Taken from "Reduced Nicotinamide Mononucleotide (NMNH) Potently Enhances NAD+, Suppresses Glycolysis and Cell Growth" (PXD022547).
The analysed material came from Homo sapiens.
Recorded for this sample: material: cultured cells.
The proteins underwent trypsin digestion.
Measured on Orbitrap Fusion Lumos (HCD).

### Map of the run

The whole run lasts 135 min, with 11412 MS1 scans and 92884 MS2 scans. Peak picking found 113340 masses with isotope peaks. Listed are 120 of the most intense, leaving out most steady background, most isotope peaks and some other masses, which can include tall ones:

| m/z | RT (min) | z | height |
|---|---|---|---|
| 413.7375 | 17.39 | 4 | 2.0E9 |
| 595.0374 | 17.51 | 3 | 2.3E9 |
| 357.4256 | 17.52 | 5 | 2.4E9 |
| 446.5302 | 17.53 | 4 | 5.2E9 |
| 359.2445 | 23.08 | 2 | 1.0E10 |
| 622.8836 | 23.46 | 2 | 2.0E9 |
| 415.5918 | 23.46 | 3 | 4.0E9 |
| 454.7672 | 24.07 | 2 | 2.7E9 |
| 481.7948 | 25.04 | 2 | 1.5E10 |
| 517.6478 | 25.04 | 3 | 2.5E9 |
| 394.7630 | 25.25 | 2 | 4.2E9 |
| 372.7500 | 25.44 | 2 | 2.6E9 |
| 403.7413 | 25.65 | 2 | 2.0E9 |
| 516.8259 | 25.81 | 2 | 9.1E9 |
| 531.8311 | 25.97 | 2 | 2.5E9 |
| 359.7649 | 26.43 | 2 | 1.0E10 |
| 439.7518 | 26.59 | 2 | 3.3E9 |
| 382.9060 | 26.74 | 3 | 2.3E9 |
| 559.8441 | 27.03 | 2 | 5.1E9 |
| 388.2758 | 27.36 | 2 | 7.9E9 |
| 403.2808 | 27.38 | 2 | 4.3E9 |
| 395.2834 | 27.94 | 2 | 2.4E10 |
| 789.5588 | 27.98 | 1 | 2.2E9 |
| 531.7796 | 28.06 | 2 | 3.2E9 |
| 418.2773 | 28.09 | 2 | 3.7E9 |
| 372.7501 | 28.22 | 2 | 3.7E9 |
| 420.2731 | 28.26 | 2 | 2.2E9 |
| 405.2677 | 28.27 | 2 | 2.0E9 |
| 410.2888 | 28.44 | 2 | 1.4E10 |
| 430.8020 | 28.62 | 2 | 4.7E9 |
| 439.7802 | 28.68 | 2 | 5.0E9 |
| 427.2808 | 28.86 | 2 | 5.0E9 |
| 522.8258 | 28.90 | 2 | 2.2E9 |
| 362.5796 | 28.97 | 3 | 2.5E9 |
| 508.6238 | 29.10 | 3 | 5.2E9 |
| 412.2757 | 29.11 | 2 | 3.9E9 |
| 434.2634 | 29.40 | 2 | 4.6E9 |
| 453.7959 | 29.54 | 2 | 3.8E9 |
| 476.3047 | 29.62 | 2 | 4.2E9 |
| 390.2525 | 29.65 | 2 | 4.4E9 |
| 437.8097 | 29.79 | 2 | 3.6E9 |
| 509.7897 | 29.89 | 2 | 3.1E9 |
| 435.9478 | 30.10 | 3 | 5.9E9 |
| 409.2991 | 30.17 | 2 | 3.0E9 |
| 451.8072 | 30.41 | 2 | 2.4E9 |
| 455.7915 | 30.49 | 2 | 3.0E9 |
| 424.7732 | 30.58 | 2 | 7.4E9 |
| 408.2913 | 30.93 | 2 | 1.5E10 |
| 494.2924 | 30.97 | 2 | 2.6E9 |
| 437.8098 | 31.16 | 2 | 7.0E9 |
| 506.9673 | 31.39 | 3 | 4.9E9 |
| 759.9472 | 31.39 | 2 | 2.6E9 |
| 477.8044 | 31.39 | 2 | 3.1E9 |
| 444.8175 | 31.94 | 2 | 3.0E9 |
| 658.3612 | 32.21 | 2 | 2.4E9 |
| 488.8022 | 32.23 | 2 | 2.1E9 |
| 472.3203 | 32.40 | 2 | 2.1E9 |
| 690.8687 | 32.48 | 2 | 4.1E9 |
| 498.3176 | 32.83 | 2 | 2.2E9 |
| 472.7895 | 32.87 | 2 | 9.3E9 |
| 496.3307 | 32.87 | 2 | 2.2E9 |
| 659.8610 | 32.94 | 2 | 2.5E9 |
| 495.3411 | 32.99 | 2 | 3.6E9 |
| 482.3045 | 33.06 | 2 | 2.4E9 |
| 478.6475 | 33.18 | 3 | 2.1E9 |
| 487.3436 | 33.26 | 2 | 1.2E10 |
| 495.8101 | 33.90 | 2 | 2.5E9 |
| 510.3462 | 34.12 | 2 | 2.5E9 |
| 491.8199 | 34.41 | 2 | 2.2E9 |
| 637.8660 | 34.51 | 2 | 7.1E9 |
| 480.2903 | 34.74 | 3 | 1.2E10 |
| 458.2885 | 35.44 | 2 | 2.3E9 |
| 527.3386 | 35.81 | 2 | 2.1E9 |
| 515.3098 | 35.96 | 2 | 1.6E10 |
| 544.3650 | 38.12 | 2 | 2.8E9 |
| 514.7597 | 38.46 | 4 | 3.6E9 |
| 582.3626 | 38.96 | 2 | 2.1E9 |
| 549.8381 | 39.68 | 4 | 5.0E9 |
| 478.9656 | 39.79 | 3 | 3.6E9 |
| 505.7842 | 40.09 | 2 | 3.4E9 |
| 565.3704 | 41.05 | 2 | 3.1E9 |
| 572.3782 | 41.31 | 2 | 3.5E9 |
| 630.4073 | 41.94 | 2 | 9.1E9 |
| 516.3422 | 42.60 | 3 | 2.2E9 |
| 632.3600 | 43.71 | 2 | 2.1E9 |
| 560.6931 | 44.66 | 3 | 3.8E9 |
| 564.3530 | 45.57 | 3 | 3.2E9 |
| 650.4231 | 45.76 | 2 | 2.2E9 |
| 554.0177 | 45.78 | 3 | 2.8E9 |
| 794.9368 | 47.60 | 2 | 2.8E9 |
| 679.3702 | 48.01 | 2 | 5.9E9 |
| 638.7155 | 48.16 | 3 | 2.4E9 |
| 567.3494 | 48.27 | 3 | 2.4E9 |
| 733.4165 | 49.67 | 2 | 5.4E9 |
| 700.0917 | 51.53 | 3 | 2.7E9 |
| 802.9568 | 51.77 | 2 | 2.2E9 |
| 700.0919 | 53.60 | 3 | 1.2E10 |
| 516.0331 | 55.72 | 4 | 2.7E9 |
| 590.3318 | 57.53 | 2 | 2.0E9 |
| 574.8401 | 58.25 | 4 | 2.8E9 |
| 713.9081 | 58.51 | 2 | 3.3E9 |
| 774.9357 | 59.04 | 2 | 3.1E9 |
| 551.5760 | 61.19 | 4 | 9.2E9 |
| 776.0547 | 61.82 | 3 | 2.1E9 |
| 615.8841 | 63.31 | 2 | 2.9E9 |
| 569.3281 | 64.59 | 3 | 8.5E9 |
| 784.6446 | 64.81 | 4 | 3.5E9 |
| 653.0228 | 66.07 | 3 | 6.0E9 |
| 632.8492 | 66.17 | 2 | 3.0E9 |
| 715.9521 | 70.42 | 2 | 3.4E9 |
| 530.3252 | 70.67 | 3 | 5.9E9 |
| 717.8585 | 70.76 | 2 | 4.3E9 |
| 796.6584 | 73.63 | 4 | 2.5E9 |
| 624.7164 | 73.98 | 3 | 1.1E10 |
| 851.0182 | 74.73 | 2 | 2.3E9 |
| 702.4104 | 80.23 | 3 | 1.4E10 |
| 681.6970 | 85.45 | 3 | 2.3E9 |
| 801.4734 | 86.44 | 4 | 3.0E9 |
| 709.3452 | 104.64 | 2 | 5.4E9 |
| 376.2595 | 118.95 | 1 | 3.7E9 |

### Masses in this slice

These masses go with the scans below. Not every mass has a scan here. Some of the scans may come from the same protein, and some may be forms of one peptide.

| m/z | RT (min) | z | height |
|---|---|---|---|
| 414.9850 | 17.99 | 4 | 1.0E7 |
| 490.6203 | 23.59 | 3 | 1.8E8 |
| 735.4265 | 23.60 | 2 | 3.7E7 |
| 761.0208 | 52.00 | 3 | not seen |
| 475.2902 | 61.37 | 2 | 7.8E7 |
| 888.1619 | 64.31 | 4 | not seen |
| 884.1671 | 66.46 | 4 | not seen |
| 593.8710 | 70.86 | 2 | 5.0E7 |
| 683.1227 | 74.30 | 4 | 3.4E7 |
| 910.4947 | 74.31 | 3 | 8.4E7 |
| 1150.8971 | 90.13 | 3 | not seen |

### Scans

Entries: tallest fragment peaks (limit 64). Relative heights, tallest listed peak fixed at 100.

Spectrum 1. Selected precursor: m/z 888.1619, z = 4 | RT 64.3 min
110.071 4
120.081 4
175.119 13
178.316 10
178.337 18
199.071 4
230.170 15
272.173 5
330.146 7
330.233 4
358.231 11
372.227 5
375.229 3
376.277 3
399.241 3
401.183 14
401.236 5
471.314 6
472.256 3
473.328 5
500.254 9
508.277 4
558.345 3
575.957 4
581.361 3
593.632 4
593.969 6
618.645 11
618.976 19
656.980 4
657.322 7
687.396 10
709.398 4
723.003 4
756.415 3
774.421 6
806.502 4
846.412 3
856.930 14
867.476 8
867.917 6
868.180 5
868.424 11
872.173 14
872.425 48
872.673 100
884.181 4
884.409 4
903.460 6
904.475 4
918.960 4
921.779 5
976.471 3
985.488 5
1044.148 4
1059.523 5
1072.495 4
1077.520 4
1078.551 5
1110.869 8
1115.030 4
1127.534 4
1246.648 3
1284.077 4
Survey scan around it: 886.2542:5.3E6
Assigned peaks: 120.081 [imm. F], 175.119 [y1], 230.170 [intact tag], 272.173 [y2], 330.233 [a1], 358.231 [b1], 399.241 [y7^2+], 471.314 [b2], 508.277 [y9^2+], 558.345 [b3], 581.361 [y5-NH3], 618.645 [y15^3+], 618.976 [y15^3+ M+1], 656.980 [y16^3+], 687.396 [b4], 709.398 [y6-NH3], 756.415 [b5-H2O], 774.421 [b5], 867.476 [y8-NH3], 872.173 [prec-CH4SO^4+], 872.425 [prec-CH4SO^4+ M+1], 872.673 [prec-CH4SO^4+ M+2], 903.460 [b6], 918.960 [y15-NH3^2+], 976.471 [y16-NH3^2+], 1059.523 [b8-H2O], 1077.520 [b8]
Top candidate: [TMT6plex]-QLSESESSLEM[Oxidation]DDERYFNEMSAQGLRPR (medium, 80%); or [TMT6plex]-QLSESESSLEMDDERYFNEM[Oxidation]SAQGLRPR (very low, 10%)
Source protein: Coiled-coil domain-containing protein 6 (CCDC6, Q16204)

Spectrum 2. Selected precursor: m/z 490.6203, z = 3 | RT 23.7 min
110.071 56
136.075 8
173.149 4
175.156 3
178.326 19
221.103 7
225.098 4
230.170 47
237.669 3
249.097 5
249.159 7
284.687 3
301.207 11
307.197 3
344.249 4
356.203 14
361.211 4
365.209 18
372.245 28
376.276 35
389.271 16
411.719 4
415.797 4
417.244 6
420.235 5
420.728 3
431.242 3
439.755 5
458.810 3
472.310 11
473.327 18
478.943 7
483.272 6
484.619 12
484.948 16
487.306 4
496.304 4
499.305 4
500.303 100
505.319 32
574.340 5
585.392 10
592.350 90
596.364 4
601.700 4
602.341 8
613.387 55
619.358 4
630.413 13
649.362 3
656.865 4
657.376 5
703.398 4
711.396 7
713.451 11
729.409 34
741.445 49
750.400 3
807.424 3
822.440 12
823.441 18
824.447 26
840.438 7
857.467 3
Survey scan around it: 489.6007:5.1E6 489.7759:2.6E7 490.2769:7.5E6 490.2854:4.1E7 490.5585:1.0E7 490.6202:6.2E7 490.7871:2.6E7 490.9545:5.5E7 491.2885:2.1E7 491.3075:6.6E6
Assigned peaks: 110.071 [imm. H], 225.098 [int(HS)], 230.170 [intact tag], 301.207 [b1], 344.249 [a2], 356.203 [y4-H2O^2+], 365.209 [y4^2+], 372.245 [b2], 376.276 [y1], 420.235 [y5-H2O^2+], 420.728 [y5-NH3^2+], 431.242 [b6-NH3^2+], 439.755 [b6^2+], 472.310 [a3], 483.272 [b7^2+], 484.619 [prec-H2O^3+], 484.948 [prec-NH3^3+], 487.306 [y2-H2O], 500.303 [b3], 505.319 [y2], 574.340 [y3-H2O], 585.392 [a4], 592.350 [y3], 596.364 [b4-NH3], 613.387 [b4], 711.396 [y4-H2O], 713.451 [a5], 729.409 [y4], 741.445 [b5], 840.438 [y5-NH3], 857.467 [y5]
Top candidate: [TMT6plex]-AAQLQHSEK[TMT6plex] (high, 99%)
Source protein: Coiled-coil domain-containing protein 6 (CCDC6, Q16204)

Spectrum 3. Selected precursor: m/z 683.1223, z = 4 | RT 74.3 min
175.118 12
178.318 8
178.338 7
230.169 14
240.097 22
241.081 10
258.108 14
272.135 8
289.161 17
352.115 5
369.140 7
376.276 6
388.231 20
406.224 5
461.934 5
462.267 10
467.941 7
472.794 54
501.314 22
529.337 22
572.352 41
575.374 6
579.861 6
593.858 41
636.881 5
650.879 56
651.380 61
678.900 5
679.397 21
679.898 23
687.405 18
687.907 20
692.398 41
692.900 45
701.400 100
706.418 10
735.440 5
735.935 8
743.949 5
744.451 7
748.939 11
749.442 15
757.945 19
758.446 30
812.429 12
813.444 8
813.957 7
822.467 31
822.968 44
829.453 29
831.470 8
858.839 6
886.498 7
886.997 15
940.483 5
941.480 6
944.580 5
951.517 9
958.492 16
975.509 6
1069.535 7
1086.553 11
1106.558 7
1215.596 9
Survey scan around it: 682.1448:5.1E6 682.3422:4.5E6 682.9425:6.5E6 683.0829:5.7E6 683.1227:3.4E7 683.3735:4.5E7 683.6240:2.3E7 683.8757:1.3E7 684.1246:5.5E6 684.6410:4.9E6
Assigned peaks: 175.118 [y1], 230.169 [intact tag], 240.097 [int(EQ-H2O)], 258.108 [int(EQ)], 272.135 [y2-NH3], 289.161 [y2], 388.231 [y3], 406.224 [y7-H2O^2+], 472.794 [b4^2+], 501.314 [y4], 529.337 [b5^2+], 572.352 [y5], 593.858 [b6^2+], 650.879 [b7^2+], 651.380 [b7^2+ M+1], 692.398 [b8-H2O^2+], 692.900 [b8-H2O^2+ M+1], 701.400 [y6], 748.939 [b9-H2O^2+], 749.442 [b9-H2O^2+ M+1], 757.945 [b9^2+], 758.446 [b9^2+ M+1], 812.429 [y7-NH3], 813.957 [b10-NH3^2+], 822.467 [b10^2+], 822.968 [b10^2+ M+1], 829.453 [y7], 886.498 [b11^2+], 886.997 [b11^2+ M+1], 940.483 [y8-H2O], 944.580 [b4], 958.492 [y8], 1069.535 [y9-NH3], 1086.553 [y9], 1215.596 [y10]
Top candidate: [TMT6plex]-EK[TMT6plex]IDLENTLEQEQEALVNR (high, 99%)
Source protein: Coiled-coil domain-containing protein 6 (CCDC6, Q16204)

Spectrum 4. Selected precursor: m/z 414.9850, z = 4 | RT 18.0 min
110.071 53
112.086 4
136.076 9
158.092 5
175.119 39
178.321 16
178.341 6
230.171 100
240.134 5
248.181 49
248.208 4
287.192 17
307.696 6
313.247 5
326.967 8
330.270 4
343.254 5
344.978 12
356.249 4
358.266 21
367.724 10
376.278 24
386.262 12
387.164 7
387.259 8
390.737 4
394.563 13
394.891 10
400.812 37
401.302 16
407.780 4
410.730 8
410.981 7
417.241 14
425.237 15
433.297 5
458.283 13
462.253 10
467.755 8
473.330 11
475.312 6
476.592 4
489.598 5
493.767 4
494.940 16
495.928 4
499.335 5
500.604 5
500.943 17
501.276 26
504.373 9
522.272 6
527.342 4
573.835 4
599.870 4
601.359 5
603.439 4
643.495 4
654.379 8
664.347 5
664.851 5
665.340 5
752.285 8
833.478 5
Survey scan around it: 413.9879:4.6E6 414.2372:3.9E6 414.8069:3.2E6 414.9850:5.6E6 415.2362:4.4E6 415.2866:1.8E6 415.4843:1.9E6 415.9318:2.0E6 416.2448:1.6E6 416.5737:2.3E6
Assigned peaks: 110.071 [imm. H], 112.086 [imm. R-NH3], 158.092 [y1-NH3], 175.119 [y1], 230.171 [intact tag], 307.696 [b3^2+], 343.254 [b1], 367.724 [y4^2+], 410.730 [prec-NH3^4+], 410.981 [prec-NH3^4+ M+1], 425.237 [y5^2+], 458.283 [b2], 462.253 [b6^2+], 493.767 [y6^2+], 494.940 [b9^3+], 522.272 [y7^2+], 654.379 [b4-NH3]
Top candidate: [TMT6plex]-LDRGHDK[TMT6plex]SDR (high, 99%)
Source protein: Polyglutamine-binding protein 1 (PQBP1, O60828)

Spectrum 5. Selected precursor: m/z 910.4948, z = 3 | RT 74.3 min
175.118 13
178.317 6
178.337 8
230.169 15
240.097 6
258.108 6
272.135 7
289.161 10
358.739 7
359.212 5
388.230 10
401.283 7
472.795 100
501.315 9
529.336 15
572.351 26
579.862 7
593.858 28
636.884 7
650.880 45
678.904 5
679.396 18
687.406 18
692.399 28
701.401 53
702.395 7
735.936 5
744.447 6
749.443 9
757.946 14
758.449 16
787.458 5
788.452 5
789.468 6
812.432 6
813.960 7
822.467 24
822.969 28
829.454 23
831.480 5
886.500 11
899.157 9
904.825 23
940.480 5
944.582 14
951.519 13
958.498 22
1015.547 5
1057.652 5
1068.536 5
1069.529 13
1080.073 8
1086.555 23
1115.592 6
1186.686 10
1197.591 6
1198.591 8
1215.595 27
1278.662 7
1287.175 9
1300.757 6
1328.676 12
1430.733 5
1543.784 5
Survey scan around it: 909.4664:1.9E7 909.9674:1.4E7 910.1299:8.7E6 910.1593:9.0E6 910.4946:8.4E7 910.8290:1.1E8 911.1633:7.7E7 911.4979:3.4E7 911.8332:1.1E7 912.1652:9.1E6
The same neutral mass as scan 3, at another charge and at about the same time. The peaks in common include scan 3's y3, y4, y5, y6, y7, y8, y9 and y10.
Assigned peaks: 175.118 [y1], 230.169 [intact tag], 240.097 [int(EQ-H2O)], 258.108 [int(EQ)], 272.135 [y2-NH3], 289.161 [y2], 358.739 [b2^2+], 359.212 [b1], 388.230 [y3], 472.795 [b4^2+], 501.315 [y4], 529.336 [b5^2+], 572.351 [y5], 593.858 [b6^2+], 650.880 [b7^2+], 692.399 [b8-H2O^2+], 701.401 [y6], 757.946 [b9^2+], 758.449 [b9^2+ M+1], 812.432 [y7-NH3], 813.960 [b10-NH3^2+], 822.467 [b10^2+], 822.969 [b10^2+ M+1], 829.454 [y7], 886.500 [b11^2+], 904.825 [prec-NH3^3+], 940.480 [y8-H2O], 944.582 [b4], 958.498 [y8], 1068.536 [y9-H2O], 1069.529 [y9-NH3], 1086.555 [y9], 1197.591 [y10-H2O], 1198.591 [y10-H2O M+1], 1215.595 [y10], 1300.757 [b7], 1328.676 [y11], 1543.784 [y13]
Top candidate: [TMT6plex]-EK[TMT6plex]IDLENTLEQEQEALVNR (high, 99%)
Source protein: Coiled-coil domain-containing protein 6 (CCDC6, Q16204)

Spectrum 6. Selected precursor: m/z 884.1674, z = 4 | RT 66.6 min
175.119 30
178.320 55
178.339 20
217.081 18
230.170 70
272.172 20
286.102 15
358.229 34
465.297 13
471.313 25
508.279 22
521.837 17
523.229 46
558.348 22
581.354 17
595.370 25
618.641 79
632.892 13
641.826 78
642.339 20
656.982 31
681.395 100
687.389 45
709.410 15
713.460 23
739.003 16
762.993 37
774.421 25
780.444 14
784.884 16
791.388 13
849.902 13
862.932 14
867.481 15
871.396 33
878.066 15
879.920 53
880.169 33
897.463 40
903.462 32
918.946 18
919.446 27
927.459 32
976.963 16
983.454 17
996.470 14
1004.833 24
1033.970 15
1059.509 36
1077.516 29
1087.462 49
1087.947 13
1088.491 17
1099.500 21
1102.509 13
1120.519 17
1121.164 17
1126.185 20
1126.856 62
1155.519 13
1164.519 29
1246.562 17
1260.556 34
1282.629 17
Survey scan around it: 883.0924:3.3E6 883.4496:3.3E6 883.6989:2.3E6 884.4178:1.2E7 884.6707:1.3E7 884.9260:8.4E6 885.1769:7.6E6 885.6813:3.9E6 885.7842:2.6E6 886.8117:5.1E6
Assigned peaks: 175.119 [y1], 230.170 [intact tag], 272.172 [y2], 358.229 [b1], 471.313 [b2], 508.279 [y9^2+], 558.348 [b3], 581.354 [y5-NH3], 618.641 [y15^3+], 656.982 [y16^3+], 687.389 [b4], 709.410 [y6-NH3], 739.003 [y18^3+], 774.421 [b5], 780.444 [y7-NH3], 784.884 [y13^2+], 862.932 [y14^2+], 867.481 [y8-NH3], 879.920 [prec-NH3^4+], 880.169 [prec-NH3^4+ M+1], 903.462 [b6], 918.946 [y15-NH3^2+], 919.446 [y15-NH3^2+ M+1], 927.459 [y15^2+], 983.454 [b15^2+], 1033.970 [y17-NH3^2+], 1059.509 [b8-H2O], 1099.500 [y18-NH3^2+], 1120.519 [b27^3+]
Top candidate: [TMT6plex]-QLSESESSLEMDDERYFNEMSAQGLRPR (high, 99%)
Source protein: Coiled-coil domain-containing protein 6 (CCDC6, Q16204)

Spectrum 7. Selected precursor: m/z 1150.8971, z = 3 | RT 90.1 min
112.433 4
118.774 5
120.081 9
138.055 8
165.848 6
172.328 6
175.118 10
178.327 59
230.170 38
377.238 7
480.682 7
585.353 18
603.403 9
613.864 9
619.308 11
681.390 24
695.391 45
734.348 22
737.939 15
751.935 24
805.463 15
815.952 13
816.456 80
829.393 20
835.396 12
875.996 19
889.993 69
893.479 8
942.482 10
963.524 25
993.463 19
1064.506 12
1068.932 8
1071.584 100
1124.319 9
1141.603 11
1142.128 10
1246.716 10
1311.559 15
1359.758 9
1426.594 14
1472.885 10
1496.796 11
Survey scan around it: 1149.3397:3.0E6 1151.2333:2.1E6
Assigned peaks: 120.081 [imm. F], 175.118 [y1], 230.170 [intact tag], 585.353 [b6^2+], 613.864 [b7^2+], 695.391 [b8^2+], 734.348 [y6], 751.935 [b9^2+], 816.456 [b10^2+], 835.396 [y7], 889.993 [b11^2+], 963.524 [b12^2+], 993.463 [y9], 1064.506 [y10], 1311.559 [y12], 1426.594 [y13]
Top candidate: [TMT6plex]-LEK[TMT6plex]PNEGYLEFFVDC[Carbamidomethyl]SASATPEFEGR (high, 99%)
Source protein: Exosome complex component RRP42 (EXOSC7, Q15024)

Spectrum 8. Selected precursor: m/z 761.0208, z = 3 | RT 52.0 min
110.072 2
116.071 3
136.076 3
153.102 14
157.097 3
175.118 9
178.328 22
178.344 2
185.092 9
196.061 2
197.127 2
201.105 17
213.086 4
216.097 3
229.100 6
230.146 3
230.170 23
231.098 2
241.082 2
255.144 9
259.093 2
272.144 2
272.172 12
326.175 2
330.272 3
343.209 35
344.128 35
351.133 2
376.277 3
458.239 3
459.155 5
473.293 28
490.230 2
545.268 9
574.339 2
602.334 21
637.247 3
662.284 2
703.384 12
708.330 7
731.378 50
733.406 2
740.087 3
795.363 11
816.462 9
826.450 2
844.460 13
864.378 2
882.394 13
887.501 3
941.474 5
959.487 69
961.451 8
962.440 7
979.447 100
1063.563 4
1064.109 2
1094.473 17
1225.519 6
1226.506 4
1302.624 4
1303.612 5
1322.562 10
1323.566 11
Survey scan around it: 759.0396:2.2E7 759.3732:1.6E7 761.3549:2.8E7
Assigned peaks: 136.076 [imm. Y], 157.097 [int(PS-CO)], 175.118 [y1], 185.092 [int(PS)], 201.105 [int(PM-CO)], 213.086 [int(DP)], 229.100 [int(PM)], 230.170 [intact tag], 231.098 [int(EE-CO)], 241.082 [int(EE-H2O)], 255.144 [y2-NH3], 259.093 [int(EE)], 272.172 [y2], 330.272 [a1], 343.209 [y3], 344.128 [int(DPM)], 458.239 [y4], 459.155 [int(DPMD)], 473.293 [b2], 490.230 [y9^2+], 545.268 [y5], 574.339 [a3], 602.334 [b3], 637.247 [int(PSSYSD)], 703.384 [a4], 708.330 [y6], 731.378 [b4], 795.363 [y7], 816.462 [a5], 826.450 [b5-H2O], 844.460 [b5], 864.378 [y8-H2O], 882.394 [y8], 941.474 [b6-H2O], 959.487 [b6], 979.447 [y9], 1094.473 [y10], 1225.519 [y11], 1322.562 [y12], 1323.566 [y12 M+1]
Top candidate: K[TMT6plex]DEELDPMDPSSYSDAPR (high, 99%)
Source protein: Polyglutamine-binding protein 1 (PQBP1, O60828)

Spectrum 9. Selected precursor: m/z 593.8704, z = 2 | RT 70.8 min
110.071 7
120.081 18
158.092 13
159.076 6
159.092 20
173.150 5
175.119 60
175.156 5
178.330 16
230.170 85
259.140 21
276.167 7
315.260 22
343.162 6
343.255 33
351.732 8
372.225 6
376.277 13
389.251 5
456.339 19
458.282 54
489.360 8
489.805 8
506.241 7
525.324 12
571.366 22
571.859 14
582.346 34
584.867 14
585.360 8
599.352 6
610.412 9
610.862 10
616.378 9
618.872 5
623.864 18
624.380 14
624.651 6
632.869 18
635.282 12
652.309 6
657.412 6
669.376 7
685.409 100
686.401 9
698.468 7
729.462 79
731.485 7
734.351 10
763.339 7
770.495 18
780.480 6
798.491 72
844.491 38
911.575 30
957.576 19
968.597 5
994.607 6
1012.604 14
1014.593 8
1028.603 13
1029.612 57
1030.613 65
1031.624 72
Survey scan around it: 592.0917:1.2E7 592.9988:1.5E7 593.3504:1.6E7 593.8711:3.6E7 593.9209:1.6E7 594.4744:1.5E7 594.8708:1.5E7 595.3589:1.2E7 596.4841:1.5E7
Assigned peaks: 158.092 [y1-NH3], 175.119 [y1], 230.170 [intact tag], 259.140 [y2-NH3], 276.167 [y2], 315.260 [a1], 343.162 [int(DLN)], 343.255 [b1], 372.225 [y3-NH3], 389.251 [y3], 458.282 [b2], 571.366 [b3], 584.867 [prec-H2O^2+], 585.360 [prec-NH3^2+], 599.352 [y5-NH3], 616.378 [y5], 657.412 [a4], 685.409 [b4], 729.462 [y6], 770.495 [a5], 780.480 [b5-H2O], 798.491 [b5], 844.491 [y7], 911.575 [b6], 994.607 [b7-H2O]
Top candidate: [TMT6plex]-IDLNLLTR (high, 99%)
Source protein: AF4/FMR2 family member 4 (AFF4, Q9UHB7)

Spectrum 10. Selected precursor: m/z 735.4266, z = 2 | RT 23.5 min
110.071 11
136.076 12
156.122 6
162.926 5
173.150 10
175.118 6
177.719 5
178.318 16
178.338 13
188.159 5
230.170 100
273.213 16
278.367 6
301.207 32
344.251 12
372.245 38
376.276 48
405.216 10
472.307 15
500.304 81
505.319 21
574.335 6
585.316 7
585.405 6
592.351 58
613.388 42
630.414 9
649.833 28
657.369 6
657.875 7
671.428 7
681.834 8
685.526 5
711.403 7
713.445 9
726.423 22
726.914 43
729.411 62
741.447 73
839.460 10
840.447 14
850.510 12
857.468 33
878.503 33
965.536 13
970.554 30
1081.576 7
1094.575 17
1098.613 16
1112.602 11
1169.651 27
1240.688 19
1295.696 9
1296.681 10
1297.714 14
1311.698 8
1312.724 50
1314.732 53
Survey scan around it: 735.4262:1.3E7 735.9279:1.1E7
Same neutral mass as scan 2, in a different charge state and at about the same time. The peaks in common include that scan's b3, b4, b5, y1, y2, y3, y4 and y5.
Assigned peaks: 110.071 [imm. H], 230.170 [intact tag], 273.213 [a1], 301.207 [b1], 344.251 [a2], 372.245 [b2], 376.276 [y1], 472.307 [a3], 500.304 [b3], 505.319 [y2], 574.335 [y3-H2O], 592.351 [y3], 613.388 [b4], 711.403 [y4-H2O], 726.423 [prec-H2O^2+], 726.914 [prec-NH3^2+], 729.411 [y4], 741.447 [b5], 839.460 [y5-H2O], 840.447 [y5-NH3], 850.510 [a6], 857.468 [y5], 878.503 [b6], 965.536 [b7], 970.554 [y6], 1081.576 [y7-NH3], 1094.575 [b8], 1098.613 [y7], 1169.651 [y8]
Top candidate: [TMT6plex]-AAQLQHSEK[TMT6plex] (high, 99%)
Source protein: Coiled-coil domain-containing protein 6 (CCDC6, Q16204)

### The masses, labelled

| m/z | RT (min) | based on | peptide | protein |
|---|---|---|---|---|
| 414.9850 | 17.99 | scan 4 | [TMT6plex]-LDRGHDK[TMT6plex]SDR | PQBP1 |
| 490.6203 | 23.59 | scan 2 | [TMT6plex]-AAQLQHSEK[TMT6plex] | CCDC6 |
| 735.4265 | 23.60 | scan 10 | [TMT6plex]-AAQLQHSEK[TMT6plex] | CCDC6 |
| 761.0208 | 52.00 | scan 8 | K[TMT6plex]DEELDPMDPSSYSDAPR | PQBP1 |
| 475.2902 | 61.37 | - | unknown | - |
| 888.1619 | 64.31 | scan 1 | [TMT6plex]-QLSESESSLEM[Oxidation]DDERYFNEMSAQGLRPR (site uncertain) | CCDC6 |
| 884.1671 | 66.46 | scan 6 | [TMT6plex]-QLSESESSLEMDDERYFNEMSAQGLRPR | CCDC6 |
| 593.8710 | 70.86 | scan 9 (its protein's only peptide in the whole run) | [TMT6plex]-IDLNLLTR | AFF4 (rests on one peptide) |
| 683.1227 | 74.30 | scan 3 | [TMT6plex]-EK[TMT6plex]IDLENTLEQEQEALVNR | CCDC6 |
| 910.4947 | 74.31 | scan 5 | [TMT6plex]-EK[TMT6plex]IDLENTLEQEQEALVNR | CCDC6 |
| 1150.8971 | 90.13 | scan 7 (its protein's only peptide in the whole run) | [TMT6plex]-LEK[TMT6plex]PNEGYLEFFVDC[Carbamidomethyl]SASATPEFEGR | EXOSC7 (rests on one peptide) |

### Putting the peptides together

- Scans 1, 2, 3, 5, 6 and 10: 3 peptides of Coiled-coil domain-containing protein 6 (CCDC6, Q16204). These scans cover residues 198-216, 278-286 and 321-348 of its 474 residues.
- Scans 4 and 8: 2 peptides of Polyglutamine-binding protein 1 (PQBP1, O60828). These scans cover residues 124-133 and 197-214 of its 265 residues.